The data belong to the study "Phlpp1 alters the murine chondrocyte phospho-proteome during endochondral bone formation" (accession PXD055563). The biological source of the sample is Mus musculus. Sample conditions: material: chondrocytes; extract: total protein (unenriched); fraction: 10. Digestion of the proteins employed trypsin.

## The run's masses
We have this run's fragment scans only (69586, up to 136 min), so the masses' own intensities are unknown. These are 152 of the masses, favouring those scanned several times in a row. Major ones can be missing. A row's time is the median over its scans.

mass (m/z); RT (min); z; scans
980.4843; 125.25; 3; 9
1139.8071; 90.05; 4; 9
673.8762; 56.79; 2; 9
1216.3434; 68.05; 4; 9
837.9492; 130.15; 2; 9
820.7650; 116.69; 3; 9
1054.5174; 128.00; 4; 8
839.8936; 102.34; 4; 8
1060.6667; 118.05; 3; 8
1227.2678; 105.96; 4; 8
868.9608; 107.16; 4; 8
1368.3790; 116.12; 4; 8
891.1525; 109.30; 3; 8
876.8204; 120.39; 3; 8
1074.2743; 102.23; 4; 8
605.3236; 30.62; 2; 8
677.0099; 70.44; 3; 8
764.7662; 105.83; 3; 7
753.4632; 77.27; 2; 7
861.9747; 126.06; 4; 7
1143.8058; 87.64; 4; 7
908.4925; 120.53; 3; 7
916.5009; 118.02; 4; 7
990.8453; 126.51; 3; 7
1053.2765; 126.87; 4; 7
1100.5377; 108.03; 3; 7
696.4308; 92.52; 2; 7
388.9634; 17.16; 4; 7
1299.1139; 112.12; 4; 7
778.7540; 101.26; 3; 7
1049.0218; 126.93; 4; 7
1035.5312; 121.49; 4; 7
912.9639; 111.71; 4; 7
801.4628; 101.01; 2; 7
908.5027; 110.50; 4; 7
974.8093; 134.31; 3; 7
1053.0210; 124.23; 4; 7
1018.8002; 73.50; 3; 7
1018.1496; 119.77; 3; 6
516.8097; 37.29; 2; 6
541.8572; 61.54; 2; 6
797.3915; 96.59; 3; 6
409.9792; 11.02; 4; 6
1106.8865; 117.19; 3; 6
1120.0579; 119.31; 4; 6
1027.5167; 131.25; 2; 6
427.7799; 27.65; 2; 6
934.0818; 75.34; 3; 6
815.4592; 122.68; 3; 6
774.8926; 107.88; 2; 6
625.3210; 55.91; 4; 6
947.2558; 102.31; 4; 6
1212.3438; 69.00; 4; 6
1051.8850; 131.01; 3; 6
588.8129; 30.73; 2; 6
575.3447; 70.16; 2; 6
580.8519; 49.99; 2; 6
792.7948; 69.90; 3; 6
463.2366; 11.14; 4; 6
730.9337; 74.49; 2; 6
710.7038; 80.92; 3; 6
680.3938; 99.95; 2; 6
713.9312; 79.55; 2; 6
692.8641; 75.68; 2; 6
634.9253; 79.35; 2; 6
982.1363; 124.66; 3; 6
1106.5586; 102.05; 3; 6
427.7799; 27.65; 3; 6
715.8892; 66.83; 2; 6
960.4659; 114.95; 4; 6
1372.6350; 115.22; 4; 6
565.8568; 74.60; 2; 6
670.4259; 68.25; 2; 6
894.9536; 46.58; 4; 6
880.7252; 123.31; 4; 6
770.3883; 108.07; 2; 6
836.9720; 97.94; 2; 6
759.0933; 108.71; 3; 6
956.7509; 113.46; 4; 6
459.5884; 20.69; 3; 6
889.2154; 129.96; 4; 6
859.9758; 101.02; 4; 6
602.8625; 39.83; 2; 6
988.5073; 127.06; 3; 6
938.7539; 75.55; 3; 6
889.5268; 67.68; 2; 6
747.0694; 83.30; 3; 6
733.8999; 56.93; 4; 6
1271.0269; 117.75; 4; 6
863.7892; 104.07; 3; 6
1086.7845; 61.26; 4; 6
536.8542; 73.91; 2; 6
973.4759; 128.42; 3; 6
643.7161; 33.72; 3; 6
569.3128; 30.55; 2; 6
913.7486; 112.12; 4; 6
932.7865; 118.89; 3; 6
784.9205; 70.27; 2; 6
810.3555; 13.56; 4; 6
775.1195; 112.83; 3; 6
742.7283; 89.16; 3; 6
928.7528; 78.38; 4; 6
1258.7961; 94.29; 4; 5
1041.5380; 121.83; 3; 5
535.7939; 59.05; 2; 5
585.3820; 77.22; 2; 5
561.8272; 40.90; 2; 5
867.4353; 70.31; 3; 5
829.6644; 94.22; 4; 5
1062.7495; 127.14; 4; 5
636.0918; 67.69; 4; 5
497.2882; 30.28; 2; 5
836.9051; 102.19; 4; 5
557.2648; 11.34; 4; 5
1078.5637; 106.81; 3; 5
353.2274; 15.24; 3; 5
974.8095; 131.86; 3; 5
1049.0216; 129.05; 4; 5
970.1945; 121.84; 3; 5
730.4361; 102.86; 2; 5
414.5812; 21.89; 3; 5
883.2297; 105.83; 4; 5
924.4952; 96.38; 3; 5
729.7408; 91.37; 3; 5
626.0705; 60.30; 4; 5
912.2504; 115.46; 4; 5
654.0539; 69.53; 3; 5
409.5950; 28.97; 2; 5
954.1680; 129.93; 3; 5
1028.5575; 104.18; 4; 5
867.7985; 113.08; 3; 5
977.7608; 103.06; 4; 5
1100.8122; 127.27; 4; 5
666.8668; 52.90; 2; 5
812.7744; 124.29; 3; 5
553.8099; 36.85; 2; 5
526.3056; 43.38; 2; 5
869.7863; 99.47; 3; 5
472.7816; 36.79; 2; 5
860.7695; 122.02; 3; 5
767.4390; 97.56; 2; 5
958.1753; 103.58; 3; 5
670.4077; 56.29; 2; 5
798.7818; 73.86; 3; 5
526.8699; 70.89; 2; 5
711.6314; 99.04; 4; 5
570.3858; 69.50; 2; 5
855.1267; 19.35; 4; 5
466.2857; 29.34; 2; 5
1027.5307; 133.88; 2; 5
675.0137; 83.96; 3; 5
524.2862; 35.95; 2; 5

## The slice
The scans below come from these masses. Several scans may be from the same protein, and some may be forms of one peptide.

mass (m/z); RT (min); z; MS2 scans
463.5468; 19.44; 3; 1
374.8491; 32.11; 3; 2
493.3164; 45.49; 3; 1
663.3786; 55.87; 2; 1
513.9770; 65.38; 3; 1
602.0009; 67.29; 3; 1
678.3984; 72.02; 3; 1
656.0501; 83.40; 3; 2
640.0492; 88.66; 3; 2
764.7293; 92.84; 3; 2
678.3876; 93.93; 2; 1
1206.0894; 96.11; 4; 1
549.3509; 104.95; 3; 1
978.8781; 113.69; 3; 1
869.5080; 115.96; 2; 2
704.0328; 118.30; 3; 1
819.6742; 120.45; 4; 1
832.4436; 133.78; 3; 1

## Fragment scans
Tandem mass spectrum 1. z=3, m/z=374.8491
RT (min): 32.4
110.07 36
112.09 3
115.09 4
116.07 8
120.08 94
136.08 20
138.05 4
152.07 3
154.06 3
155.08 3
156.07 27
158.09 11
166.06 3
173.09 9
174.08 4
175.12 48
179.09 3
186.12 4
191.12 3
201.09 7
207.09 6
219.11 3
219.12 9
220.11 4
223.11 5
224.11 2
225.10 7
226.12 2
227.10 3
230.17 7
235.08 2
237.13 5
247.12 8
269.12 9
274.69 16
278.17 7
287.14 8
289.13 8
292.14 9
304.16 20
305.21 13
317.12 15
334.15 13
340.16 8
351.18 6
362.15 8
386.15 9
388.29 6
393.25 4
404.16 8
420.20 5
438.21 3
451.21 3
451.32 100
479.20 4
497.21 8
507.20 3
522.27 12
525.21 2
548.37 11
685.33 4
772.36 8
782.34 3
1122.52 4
Ranking:
- NVHSYFAER, probability 99%
Source protein: Annexin A8 (Anxa8, O35640)
Peak assignments:
Imm-H: 110.07
Imm-R-NH3: 112.09
Imm-F: 120.08
Imm-Y: 136.08
y1-NH3: 158.09
internal AE-CO: 173.09
y1: 175.12
a2: 186.12
internal FA-CO: 191.12
internal AE: 201.09
internal HS-H2O: 207.09
internal FA: 219.11
internal HS: 225.10
internal VH: 237.13
y2-NH3: 287.14
y2: 304.16
b3-NH3: 334.15
b3: 351.18
b4-H2O: 420.20
b4: 438.21
y4: 522.27
y5: 685.33
y6: 772.36

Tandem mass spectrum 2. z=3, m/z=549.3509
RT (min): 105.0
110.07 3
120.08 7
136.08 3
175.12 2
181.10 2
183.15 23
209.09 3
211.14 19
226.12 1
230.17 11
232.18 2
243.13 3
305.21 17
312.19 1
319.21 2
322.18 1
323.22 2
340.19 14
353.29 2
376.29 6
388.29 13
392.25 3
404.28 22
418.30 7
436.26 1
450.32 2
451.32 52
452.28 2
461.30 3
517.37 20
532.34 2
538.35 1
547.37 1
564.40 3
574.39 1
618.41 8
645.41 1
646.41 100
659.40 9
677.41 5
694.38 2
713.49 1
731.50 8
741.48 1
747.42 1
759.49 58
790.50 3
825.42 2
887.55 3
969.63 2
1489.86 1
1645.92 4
Ranking:
- (tmtpro)-VLEIPLEPK(tmtpro), probability 99%
Source protein: Nuclear factor of activated T-cells, cytoplasmic 2 (Nfatc2, Q60591)
Peak assignments:
internal IP-CO: 183.15
internal IP: 211.14
internal LE: 243.13
whole tag: 305.21
internal EIP-H2O: 322.18
internal EIP: 340.19
a1: 376.29
b1: 404.28
y1: 451.32
b2: 517.37
a3: 618.41
b3: 646.41
y3-H2O: 659.40
y3: 677.41
a4: 731.50
b4-H2O: 741.48
b4: 759.49
y4: 790.50
y5: 887.55
b6: 969.63

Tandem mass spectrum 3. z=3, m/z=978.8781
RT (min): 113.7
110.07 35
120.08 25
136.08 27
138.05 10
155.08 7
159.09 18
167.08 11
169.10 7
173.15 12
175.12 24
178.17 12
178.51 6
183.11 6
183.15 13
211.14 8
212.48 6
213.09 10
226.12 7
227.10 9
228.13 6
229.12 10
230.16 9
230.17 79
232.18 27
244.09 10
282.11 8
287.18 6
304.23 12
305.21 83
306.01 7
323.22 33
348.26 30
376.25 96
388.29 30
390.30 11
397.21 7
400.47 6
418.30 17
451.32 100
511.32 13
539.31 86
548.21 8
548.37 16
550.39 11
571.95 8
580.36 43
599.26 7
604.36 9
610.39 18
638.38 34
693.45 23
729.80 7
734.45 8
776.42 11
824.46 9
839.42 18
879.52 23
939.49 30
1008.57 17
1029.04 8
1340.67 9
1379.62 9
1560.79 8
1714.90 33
Ranking:
- (tmtpro)-AYVWDNNK(tmtpro)DLVEWLEK(tmtpro), probability 99%
Source protein: Acetyl-CoA carboxylase 1 (Acaca, Q5SWU9)
Peak assignments:
Imm-Y: 136.08
Imm-W: 159.09
internal DL: 229.12
whole tag: 305.21
a1: 348.26
b1: 376.25
y1: 451.32
a2: 511.32
b2: 539.31
y2: 580.36
a3: 610.39
b3: 638.38
y3: 693.45
internal DNNK(tmtpro): 776.42
b4: 824.46
y4: 879.52
b5: 939.49
y5: 1008.57
b9: 1714.90

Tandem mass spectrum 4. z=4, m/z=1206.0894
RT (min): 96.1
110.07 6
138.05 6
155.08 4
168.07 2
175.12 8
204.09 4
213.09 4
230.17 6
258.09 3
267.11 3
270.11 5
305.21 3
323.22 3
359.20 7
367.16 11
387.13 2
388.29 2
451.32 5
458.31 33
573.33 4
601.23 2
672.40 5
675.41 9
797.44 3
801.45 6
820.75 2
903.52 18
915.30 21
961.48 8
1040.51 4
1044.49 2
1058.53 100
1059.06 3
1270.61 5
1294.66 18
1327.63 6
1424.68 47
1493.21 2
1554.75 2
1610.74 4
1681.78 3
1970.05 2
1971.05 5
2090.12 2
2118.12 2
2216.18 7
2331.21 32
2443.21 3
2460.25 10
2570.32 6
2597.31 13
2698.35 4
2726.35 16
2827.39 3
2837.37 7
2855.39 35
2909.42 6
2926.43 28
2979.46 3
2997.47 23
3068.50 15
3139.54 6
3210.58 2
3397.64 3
Ranking:
- (tmtpro)-RVDIDEFDENK(tmtpro)FVDEHEEAAAAAGEPGPDPC(cam)EVDGLLR at M+1, probability 99%
Source protein: Actin-related protein 2/3 complex subunit 5-like protein (Arpc5l, Q9D898)
Peak assignments:
Imm-H: 110.07
internal PG: 155.08
y1: 175.12
internal PD: 213.09
internal PC(cam): 258.09
internal EH: 267.11
internal GPD: 270.11
whole tag: 305.21
internal PGPD: 367.16
internal PC(cam)E: 387.13
y4: 458.31
y5: 573.33
internal PC(cam)EVD: 601.23
y6: 672.40
b3: 675.41
y7: 801.45
b15 3+: 820.75
b5: 903.52
y8: 961.48
y9-H2O: 1040.51
y9: 1058.53
b12 2+: 1059.06
y11: 1270.61
b8: 1294.66
y12: 1327.63
y13: 1424.68
y15: 1610.74
y16: 1681.78
b11: 1970.05
b11 isotope: 1971.05
b13: 2216.18
b14: 2331.21
b15-NH3: 2443.21
b15: 2460.25
b16: 2597.31
a17: 2698.35
b17: 2726.35
a18: 2827.39
b18-H2O: 2837.37
b18: 2855.39
b19-NH3: 2909.42
b19: 2926.43
b20-H2O: 2979.46
b20: 2997.47
b21: 3068.50
b22: 3139.54
b23: 3210.58
y29: 3397.64

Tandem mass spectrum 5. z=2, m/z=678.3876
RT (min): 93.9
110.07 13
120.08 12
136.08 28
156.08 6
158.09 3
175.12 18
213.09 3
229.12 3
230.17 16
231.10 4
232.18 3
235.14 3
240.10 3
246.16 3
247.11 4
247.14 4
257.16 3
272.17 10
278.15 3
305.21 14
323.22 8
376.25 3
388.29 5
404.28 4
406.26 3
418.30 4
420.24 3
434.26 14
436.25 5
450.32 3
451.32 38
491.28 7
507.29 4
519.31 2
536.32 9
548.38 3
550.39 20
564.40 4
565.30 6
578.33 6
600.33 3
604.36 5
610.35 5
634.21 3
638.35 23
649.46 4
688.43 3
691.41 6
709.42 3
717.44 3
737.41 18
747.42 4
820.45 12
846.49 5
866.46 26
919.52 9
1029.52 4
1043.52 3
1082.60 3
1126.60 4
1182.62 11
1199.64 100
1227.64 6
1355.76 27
Ranking:
- (tmtpro)-MAALEVYVR, probability 99%
Source protein: Acetyl-CoA carboxylase 1 (Acaca, Q5SWU9)
Peak assignments:
Imm-Y: 136.08
y1-NH3: 158.09
y1: 175.12
y2-NH3: 257.16
whole tag: 305.21
b1: 436.25
b2: 507.29
y4: 536.32
b3: 578.33
b4: 691.41
b5: 820.45
b6: 919.52
b7: 1082.60
precursor: 1355.76
Further peaks fit a co-eluting peptide: (tmtpro)-EGFVEYTEQVVK(tmtpro) [z=3] - y1 451.32, b2 491.28, y2 550.39, b3 638.35, y3 649.46, b4 737.41, b5 866.46, b6 1029.52

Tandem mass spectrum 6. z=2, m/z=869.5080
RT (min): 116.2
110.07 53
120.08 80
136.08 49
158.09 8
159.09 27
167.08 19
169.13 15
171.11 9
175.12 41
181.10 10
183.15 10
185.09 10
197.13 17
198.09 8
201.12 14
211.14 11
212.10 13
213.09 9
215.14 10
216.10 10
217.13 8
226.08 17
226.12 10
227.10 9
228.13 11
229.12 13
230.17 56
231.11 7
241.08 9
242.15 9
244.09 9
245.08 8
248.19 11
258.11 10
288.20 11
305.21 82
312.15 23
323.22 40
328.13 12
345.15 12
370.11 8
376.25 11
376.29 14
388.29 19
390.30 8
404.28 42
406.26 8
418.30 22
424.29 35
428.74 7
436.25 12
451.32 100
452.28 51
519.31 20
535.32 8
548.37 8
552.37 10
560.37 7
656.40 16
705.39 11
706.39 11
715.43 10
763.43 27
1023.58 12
Ranking:
- (tmtpro)-FPVDIFYTK(tmtpro), probability 65%
- another sequence or form, probability 35%
Source protein: Pre-mRNA-splicing factor ATP-dependent RNA helicase DHX16 (Dhx16, Q921Y1), if the peptide is right
Peak assignments:
Imm-F: 120.08
Imm-Y: 136.08
whole tag: 305.21
internal PVD: 312.15
a1: 424.29
y1: 451.32
b1: 452.28
y2: 552.37
y3: 715.43
b4: 763.43
b6: 1023.58

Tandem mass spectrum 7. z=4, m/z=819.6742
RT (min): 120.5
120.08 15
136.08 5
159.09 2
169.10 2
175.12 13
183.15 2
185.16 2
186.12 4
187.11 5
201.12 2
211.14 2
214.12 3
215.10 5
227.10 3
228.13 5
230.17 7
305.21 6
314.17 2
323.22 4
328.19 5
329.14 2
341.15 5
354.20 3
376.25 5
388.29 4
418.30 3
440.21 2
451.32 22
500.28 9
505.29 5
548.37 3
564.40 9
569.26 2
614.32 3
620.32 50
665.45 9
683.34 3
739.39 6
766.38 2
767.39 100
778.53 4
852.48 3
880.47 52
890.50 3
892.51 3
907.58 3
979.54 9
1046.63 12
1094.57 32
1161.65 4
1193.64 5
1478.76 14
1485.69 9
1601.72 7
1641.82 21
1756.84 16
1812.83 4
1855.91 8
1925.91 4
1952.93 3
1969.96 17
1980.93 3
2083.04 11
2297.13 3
Ranking:
- (tmtpro)-AEDFIVDVINVDYGMEDK(tmtpro)NPIDR, probability 99%
Source protein: Deoxynucleoside triphosphate triphosphohydrolase SAMHD1 (Samhd1, Q60710)
Peak assignments:
Imm-F: 120.08
Imm-Y: 136.08
y1: 175.12
internal PI-CO: 183.15
internal NV-CO: 186.12
internal VD-CO: 187.11
internal PI: 211.14
internal NV: 214.12
internal VD: 215.10
internal IN: 228.13
whole tag: 305.21
internal VDV: 314.17
internal IVD: 328.19
internal NVD: 329.14
b1: 376.25
internal NPID: 440.21
y4: 500.28
b2: 505.29
y5: 614.32
b3: 620.32
a4: 739.39
y17 3+: 766.38
b4: 767.39
a5: 852.48
b5: 880.47
b6: 979.54
y6: 1046.63
b7: 1094.57
y7: 1161.65
b8: 1193.64
y10: 1478.76
y11: 1641.82
y12: 1756.84
y13: 1855.91
y14-NH3: 1952.93
y14: 1969.96
y15: 2083.04
y17: 2297.13

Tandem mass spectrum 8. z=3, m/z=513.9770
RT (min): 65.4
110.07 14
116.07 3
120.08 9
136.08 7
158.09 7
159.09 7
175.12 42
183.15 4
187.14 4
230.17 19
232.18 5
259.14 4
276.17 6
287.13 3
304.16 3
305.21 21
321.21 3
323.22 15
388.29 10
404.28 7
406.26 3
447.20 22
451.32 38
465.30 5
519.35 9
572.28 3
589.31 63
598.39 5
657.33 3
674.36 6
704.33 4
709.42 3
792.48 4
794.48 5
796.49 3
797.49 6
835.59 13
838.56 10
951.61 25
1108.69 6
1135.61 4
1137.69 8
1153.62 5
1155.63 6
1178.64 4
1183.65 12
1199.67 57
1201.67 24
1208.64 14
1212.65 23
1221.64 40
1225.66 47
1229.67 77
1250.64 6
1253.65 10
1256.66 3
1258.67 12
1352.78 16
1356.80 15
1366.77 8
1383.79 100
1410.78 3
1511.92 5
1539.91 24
Ranking:
- (tmtpro)-VK(tmtpro)DWVER, probability 99%
Source protein: Acetyl-CoA carboxylase 1 (Acaca, Q5SWU9)
Peak assignments:
y1-NH3: 158.09
Imm-W: 159.09
y1: 175.12
y2-NH3: 287.13
y2: 304.16
whole tag: 305.21
b1: 404.28
y4-NH3: 572.28
y4: 589.31
y5: 704.33
b3: 951.61
b4: 1137.69
precursor: 1539.91

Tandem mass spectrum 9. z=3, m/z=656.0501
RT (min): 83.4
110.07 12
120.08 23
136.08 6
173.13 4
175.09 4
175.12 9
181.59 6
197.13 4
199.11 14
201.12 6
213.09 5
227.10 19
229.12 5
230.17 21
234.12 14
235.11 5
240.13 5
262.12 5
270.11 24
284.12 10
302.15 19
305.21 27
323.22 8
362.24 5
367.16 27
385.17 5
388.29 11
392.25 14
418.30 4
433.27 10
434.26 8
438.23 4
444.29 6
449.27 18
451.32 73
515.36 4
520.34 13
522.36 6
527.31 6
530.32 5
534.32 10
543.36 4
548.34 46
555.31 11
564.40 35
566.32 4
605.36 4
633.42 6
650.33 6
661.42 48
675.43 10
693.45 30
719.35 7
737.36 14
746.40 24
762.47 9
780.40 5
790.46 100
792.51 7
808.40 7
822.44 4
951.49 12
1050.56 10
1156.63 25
Ranking:
- (tmtpro)-GSVLEPEGTVEIK(tmtpro), probability 99%
Source protein: Acetyl-CoA carboxylase 1 (Acaca, Q5SWU9)
Peak assignments:
internal TV-CO: 173.13
internal EP-CO: 199.11
internal TV: 201.12
internal EP: 227.10
internal VE: 229.12
internal PEG: 284.12
whole tag: 305.21
b1: 362.24
internal PEGT: 385.17
b2: 449.27
y1: 451.32
a3: 520.34
b3-H2O: 530.32
b3: 548.34
y2: 564.40
a4: 633.42
b4: 661.42
y3-H2O: 675.43
y3: 693.45
a5: 762.47
b5: 790.46
y4: 792.51

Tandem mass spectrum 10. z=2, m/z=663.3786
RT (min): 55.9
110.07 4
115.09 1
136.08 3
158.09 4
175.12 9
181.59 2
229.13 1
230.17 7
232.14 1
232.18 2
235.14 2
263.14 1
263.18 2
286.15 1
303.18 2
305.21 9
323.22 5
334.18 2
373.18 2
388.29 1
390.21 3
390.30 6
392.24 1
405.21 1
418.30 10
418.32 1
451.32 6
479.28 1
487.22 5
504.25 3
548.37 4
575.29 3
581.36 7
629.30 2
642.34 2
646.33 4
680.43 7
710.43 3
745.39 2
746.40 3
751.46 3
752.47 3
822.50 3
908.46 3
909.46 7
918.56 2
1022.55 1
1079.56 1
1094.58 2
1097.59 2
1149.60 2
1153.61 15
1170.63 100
Ranking:
- (tmtpro)-IYVAANSGAR, probability 99%
Source protein: Acetyl-CoA carboxylase 1 (Acaca, Q5SWU9)
Peak assignments:
Imm-Y: 136.08
y1-NH3: 158.09
y1: 175.12
y2-NH3: 229.13
y3-NH3: 286.15
y3: 303.18
whole tag: 305.21
internal YVA: 334.18
y4-NH3: 373.18
y4: 390.21
a1: 390.30
internal YVAA: 405.21
b1: 418.30
y5-NH3: 487.22
y5: 504.25
y6: 575.29
b2: 581.36
y7-NH3: 629.30
y7: 646.33
b3: 680.43
y8: 745.39
b4: 751.46
b5: 822.50
y9: 908.46

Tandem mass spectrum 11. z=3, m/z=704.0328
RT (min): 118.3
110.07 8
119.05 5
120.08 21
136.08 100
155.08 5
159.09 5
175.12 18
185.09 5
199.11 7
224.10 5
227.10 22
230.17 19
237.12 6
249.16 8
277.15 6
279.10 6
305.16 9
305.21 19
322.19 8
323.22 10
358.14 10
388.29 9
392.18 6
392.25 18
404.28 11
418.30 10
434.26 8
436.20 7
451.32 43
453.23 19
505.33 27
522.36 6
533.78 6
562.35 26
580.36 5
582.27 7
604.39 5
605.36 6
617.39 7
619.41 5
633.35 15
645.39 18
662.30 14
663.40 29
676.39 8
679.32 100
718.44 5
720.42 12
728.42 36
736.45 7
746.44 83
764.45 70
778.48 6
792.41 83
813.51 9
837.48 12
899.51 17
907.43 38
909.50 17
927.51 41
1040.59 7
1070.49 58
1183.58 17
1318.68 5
Ranking:
- (tmtpro)-SLGTTYIYDIPEMFR, probability 99%
Source protein: Acetyl-CoA carboxylase 1 (Acaca, Q5SWU9)
Peak assignments:
Imm-F: 120.08
Imm-Y: 136.08
y1: 175.12
internal PE-CO: 199.11
internal PE: 227.10
internal YI-CO: 249.16
internal YI: 277.15
internal YD: 279.10
y2-NH3: 305.16
whole tag: 305.21
y2: 322.19
internal PEM: 358.14
internal IYD: 392.18
b1: 392.25
y3-NH3: 436.20
y3: 453.23
b2: 505.33
b3: 562.35
y4: 582.27
b4-H2O: 645.39
y5-NH3: 662.30
b4: 663.40
y5: 679.32
a5: 736.45
b5-H2O: 746.44
b5: 764.45
y6: 792.41
a6: 899.51
y7: 907.43
b6-H2O: 909.50
b6: 927.51
b7: 1040.59
y8: 1070.49
y9: 1183.58
b9: 1318.68

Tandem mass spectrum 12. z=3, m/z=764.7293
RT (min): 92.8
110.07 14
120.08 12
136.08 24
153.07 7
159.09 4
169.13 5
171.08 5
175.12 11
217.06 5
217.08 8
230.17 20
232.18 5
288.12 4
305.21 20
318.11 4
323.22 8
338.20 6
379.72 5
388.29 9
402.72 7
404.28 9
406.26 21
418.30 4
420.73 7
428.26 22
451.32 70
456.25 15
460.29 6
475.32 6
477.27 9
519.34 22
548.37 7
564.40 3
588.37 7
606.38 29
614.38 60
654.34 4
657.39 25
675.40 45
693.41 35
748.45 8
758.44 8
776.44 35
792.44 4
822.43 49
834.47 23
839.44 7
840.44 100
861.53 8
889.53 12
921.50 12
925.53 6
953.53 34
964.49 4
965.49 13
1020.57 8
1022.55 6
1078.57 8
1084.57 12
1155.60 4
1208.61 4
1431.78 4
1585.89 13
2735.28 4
Ranking:
- (tmtpro)-TLSSM(ox)IMADTSGYYK(tmtpro), probability 99%
Source protein: Annexin A8 (Anxa8, O35640)
Peak assignments:
Imm-Y: 136.08
internal DT: 217.08
internal ADT: 288.12
whole tag: 305.21
internal MAD: 318.11
b1: 406.26
y1: 451.32
b2: 519.34
b3-H2O: 588.37
b3: 606.38
y2: 614.38
b4-H2O: 675.40
b4: 693.41
b5-CH4SO: 776.44
b5-H2O: 822.43
y4: 834.47
b5: 840.44
b6-CH4SO: 889.53
y5: 921.50
a6: 925.53
b6: 953.53
b7-CH4SO: 1020.57
y6: 1022.55
b7: 1084.57
b8: 1155.60
y8: 1208.61

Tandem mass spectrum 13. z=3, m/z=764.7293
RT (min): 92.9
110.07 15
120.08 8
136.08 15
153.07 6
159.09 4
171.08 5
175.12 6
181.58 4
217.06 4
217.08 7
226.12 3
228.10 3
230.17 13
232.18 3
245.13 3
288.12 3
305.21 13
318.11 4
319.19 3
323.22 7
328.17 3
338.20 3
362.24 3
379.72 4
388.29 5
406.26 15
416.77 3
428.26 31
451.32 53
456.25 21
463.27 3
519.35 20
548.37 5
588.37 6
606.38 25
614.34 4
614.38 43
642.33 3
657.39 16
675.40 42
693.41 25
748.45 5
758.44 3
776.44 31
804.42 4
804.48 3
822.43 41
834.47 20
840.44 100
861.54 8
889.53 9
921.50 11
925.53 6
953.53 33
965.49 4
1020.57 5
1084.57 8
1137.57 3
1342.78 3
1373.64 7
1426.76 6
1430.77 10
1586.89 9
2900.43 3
Same precursor as scan 12 and at about the same time. The peaks in common include that scan's b4, b5, b6, b7, y1, y2, y4 and y5.
Ranking:
- (tmtpro)-TLSSM(ox)IMADTSGYYK(tmtpro), probability 99%
Source protein: Annexin A8 (Anxa8, O35640)
Peak assignments:
Imm-Y: 136.08
internal DT: 217.08
internal IM: 245.13
internal ADT: 288.12
whole tag: 305.21
internal MAD: 318.11
b1: 406.26
y1: 451.32
b2: 519.35
b3-H2O: 588.37
b3: 606.38
y2: 614.38
b4-H2O: 675.40
b4: 693.41
b5-CH4SO: 776.44
b5-H2O: 822.43
y4: 834.47
b5: 840.44
b6-CH4SO: 889.53
y5: 921.50
a6: 925.53
b6: 953.53
b7-CH4SO: 1020.57
b7: 1084.57
y7: 1137.57

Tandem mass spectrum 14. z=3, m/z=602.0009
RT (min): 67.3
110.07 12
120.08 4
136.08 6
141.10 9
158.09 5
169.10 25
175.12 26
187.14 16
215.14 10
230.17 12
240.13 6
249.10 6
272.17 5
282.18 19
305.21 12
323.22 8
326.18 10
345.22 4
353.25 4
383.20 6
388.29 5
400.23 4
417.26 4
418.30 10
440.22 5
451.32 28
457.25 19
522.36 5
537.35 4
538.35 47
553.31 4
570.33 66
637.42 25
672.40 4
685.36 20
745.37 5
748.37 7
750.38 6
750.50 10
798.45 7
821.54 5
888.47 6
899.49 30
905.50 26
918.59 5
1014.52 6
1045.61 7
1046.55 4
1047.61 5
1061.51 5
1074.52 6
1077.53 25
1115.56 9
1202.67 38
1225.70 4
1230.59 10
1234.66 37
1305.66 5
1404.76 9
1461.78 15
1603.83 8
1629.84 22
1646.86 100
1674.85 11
Ranking:
- (tmtpro)-LRDTDTLDLGGPAR, probability 99%
Source protein: Pre-mRNA-splicing factor ATP-dependent RNA helicase DHX16 (Dhx16, Q921Y1)
Peak assignments:
y1-NH3: 158.09
y1: 175.12
whole tag: 305.21
y3-NH3: 326.18
b3 2+: 345.22
y4-NH3: 383.20
y4: 400.23
b1: 418.30
y5-NH3: 440.22
y5: 457.25
y6-NH3: 553.31
y6: 570.33
b3-NH3: 672.40
y7: 685.36
y8: 798.45
b5-NH3: 888.47
y9: 899.49
b5: 905.50
y10: 1014.52
y11: 1115.56
y12: 1230.59
b8: 1234.66
b10: 1404.76
b11: 1461.78

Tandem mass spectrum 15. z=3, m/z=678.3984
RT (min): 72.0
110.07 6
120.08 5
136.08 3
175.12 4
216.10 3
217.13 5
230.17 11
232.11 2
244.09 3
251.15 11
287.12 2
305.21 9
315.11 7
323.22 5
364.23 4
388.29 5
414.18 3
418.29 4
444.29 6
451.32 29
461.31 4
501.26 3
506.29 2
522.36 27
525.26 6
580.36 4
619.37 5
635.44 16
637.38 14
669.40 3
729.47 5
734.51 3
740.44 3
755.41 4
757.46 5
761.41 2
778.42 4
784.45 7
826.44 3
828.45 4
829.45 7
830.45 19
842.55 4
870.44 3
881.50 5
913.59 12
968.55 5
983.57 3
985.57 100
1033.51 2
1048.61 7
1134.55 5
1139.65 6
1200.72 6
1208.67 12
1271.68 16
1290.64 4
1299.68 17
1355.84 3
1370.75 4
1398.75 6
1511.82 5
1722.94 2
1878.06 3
Ranking:
- (tmtpro)-RPGAALDPGC(cam)VIAK(tmtpro), probability 99%
Source protein: Acetyl-CoA carboxylase 1 (Acaca, Q5SWU9)
Peak assignments:
whole tag: 305.21
internal PGC(cam): 315.11
internal PGC(cam)V: 414.18
y1: 451.32
b1: 461.31
y2: 522.36
internal PGAALD: 525.26
y3: 635.44
b4-NH3: 669.40
a5: 729.47
y4: 734.51
b5-NH3: 740.44
b5: 757.46
y13-NH3 2+: 778.42
b7-NH3: 968.55
b7: 985.57
y7: 1048.61
b9: 1139.65
a10: 1271.68
b10: 1299.68
a11: 1370.75
b11: 1398.75
b12: 1511.82

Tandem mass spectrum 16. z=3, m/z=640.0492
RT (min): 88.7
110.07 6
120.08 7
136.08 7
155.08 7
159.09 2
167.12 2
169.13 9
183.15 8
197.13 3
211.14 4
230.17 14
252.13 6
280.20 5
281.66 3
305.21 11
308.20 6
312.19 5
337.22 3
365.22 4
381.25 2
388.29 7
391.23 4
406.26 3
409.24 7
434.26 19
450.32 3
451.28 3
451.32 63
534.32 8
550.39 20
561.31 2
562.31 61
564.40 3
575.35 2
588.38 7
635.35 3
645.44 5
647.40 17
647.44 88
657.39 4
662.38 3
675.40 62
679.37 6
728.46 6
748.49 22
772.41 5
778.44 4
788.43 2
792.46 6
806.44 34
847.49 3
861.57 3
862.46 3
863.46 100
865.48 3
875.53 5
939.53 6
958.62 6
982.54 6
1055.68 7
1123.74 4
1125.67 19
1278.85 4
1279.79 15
Ranking:
- (tmtpro)-EQIMGPPITPVK(tmtpro), probability 99%
Source protein: Deoxynucleoside triphosphate triphosphohydrolase SAMHD1 (Samhd1, Q60710)
Peak assignments:
internal GP: 155.08
internal PV-CO: 169.13
internal PI-CO: 183.15
internal PV: 197.13
internal PI: 211.14
internal GPP: 252.13
whole tag: 305.21
internal PPI: 308.20
internal PIT: 312.19
internal GPPI: 365.22
a1: 406.26
internal PPIT: 409.24
b1: 434.26
y1: 451.32
a2: 534.32
y2: 550.39
b2: 562.31
a3: 647.40
y3: 647.44
b3-H2O: 657.39
b3: 675.40
y4: 748.49
a4: 778.44
b4-H2O: 788.43
b4: 806.44
y5: 861.57
b5: 863.46
y6: 958.62
y7: 1055.68
Further peaks fit a co-eluting peptide: (tmtpro)-M(ox)IGGLFIYNHK(tmtpro) [z=3] - y2 588.38, b4 679.37, b5 792.46, y4 865.48, b6 939.53

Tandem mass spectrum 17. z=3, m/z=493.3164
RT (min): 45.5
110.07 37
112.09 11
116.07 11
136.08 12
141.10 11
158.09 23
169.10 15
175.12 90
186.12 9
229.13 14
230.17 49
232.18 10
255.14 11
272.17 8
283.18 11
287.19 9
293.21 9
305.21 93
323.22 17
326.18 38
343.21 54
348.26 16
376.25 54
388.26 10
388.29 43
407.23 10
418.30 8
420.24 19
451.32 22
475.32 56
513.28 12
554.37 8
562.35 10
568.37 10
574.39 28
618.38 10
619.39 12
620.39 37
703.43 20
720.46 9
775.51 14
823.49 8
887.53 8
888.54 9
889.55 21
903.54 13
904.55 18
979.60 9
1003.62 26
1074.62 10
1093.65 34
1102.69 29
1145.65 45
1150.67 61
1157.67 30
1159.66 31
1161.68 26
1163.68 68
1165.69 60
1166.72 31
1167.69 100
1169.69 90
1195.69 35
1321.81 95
Ranking:
- (tmtpro)-AVVEK(tmtpro)PAR, probability 99%
Source protein: Pre-mRNA-splicing factor ATP-dependent RNA helicase DHX16 (Dhx16, Q921Y1)
Peak assignments:
Imm-R-NH3: 112.09
y1-NH3: 158.09
y1: 175.12
y2-NH3: 229.13
whole tag: 305.21
y3-NH3: 326.18
y3: 343.21
a1: 348.26
b1: 376.25
y4 2+: 388.26
b2: 475.32
b5 2+: 568.37
b3: 574.39
b4: 703.43
y4: 775.51
y5: 904.55
y6: 1003.62
y7: 1102.69

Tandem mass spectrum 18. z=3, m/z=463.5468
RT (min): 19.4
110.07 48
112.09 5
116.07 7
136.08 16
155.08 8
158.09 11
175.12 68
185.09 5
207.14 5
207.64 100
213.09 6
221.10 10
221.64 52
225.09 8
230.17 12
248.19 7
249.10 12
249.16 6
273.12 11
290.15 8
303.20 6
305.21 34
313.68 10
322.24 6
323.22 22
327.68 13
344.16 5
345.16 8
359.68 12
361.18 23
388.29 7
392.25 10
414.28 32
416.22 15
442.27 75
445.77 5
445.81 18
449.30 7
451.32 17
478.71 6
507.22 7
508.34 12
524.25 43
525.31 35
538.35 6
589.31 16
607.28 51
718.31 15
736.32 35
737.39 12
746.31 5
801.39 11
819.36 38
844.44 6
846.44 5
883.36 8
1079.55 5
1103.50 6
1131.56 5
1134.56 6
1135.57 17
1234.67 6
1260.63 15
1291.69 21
Ranking:
- (tmtpro)-HM(ox)EM(ox)YADR, probability 99%
Source protein: Acetyl-CoA carboxylase 1 (Acaca, Q5SWU9)
Peak assignments:
Imm-H: 110.07
Imm-R-NH3: 112.09
Imm-Y: 136.08
y1-NH3: 158.09
y1: 175.12
b1 2+: 221.64
y2-NH3: 273.12
y2: 290.15
whole tag: 305.21
y3-NH3: 344.16
b3 2+: 359.68
y3: 361.18
a1: 414.28
b1: 442.27
y4-NH3: 507.22
y4: 524.25
b2-CH4SO: 525.31
b2: 589.31
y5-CH4SO: 607.28
y6-CH4SO: 736.32
b4-CH4SO: 801.39
y7-CH4SO: 883.36

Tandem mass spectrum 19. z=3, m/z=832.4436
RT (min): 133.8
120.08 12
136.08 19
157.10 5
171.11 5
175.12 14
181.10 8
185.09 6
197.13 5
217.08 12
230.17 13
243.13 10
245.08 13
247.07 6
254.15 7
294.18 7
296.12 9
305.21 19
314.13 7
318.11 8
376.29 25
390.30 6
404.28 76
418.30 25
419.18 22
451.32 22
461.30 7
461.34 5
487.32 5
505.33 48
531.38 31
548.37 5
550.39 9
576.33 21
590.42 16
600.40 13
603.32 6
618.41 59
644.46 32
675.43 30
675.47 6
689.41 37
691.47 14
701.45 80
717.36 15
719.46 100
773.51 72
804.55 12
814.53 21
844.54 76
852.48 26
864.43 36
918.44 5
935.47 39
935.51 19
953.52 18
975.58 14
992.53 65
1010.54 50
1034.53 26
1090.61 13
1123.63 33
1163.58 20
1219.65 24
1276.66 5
Ranking:
- (tmtpro)-LLLEAMDELEVAFNNTNVR, probability 99%
Source protein: Acetyl-CoA carboxylase 1 (Acaca, Q5SWU9)
Peak assignments:
Imm-F: 120.08
y1: 175.12
whole tag: 305.21
internal AMD: 318.11
a1: 390.30
b1: 418.30
b2: 531.38
y5: 603.32
b3: 644.46
y6: 717.36
b4: 773.51
b5: 844.54
y7: 864.43
y8-NH3: 918.44
y8: 935.47
b6: 975.58
y9: 1034.53
b7: 1090.61
y10: 1163.58
b8: 1219.65
y11: 1276.66
Further peaks fit a co-eluting peptide: (tmtpro)-GVDIYTGLLSALASVPTLPSES [z=3] - y4 419.18, b2 461.30, b3 576.33, b4 689.41, b5 852.48, b6 953.52, b7 1010.54, b8 1123.63

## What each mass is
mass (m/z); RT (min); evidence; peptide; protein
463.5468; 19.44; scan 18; (tmtpro)-HM(ox)EM(ox)YADR; Acaca
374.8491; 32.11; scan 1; NVHSYFAER; Anxa8
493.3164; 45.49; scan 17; (tmtpro)-AVVEK(tmtpro)PAR; Dhx16
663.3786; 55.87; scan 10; (tmtpro)-IYVAANSGAR; Acaca
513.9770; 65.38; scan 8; (tmtpro)-VK(tmtpro)DWVER; Acaca
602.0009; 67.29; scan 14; (tmtpro)-LRDTDTLDLGGPAR; Dhx16
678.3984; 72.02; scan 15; (tmtpro)-RPGAALDPGC(cam)VIAK(tmtpro); Acaca
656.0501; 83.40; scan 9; (tmtpro)-GSVLEPEGTVEIK(tmtpro); Acaca
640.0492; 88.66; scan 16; (tmtpro)-EQIMGPPITPVK(tmtpro); Samhd1
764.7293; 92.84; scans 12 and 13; (tmtpro)-TLSSM(ox)IMADTSGYYK(tmtpro); Anxa8
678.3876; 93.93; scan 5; (tmtpro)-MAALEVYVR; Acaca
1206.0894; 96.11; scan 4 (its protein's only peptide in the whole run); (tmtpro)-RVDIDEFDENK(tmtpro)FVDEHEEAAAAAGEPGPDPC(cam)EVDGLLR at M+1; Arpc5l (rests on one peptide)
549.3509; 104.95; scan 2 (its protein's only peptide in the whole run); (tmtpro)-VLEIPLEPK(tmtpro); Nfatc2 (rests on one peptide)
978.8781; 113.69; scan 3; (tmtpro)-AYVWDNNK(tmtpro)DLVEWLEK(tmtpro); Acaca
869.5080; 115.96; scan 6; (tmtpro)-FPVDIFYTK(tmtpro) (uncertain); Dhx16, if the peptide is right
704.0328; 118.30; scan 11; (tmtpro)-SLGTTYIYDIPEMFR; Acaca
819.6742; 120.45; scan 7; (tmtpro)-AEDFIVDVINVDYGMEDK(tmtpro)NPIDR; Samhd1
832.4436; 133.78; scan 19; (tmtpro)-LLLEAMDELEVAFNNTNVR; Acaca

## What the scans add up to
- Scans 1, 12 and 13: 2 peptides of Annexin A8 (Anxa8, O35640). These scans cover residues 253-261 and 302-316 of its 327 residues.
- Scans 3, 5, 8, 9, 10, 11, 15, 18 and 19: 9 peptides of Acetyl-CoA carboxylase 1 (Acaca, Q5SWU9). These scans cover residues 803-816, 877-883, 1146-1154, 1448-1466, 1591-1605, 1713-1722, 2103-2110, 2114-2126 and 2260-2275 of its 2345 residues.
- Scans 7 and 16: 2 peptides of Deoxynucleoside triphosphate triphosphohydrolase SAMHD1 (Samhd1, Q60710). These scans cover residues 302-313 and 537-559 of its 658 residues.
- Scans 14 and 17: 2 peptides of Pre-mRNA-splicing factor ATP-dependent RNA helicase DHX16 (Dhx16, Q921Y1). These scans cover residues 47-60 and 74-81 of its 1044 residues. Scan 6 may belong here too.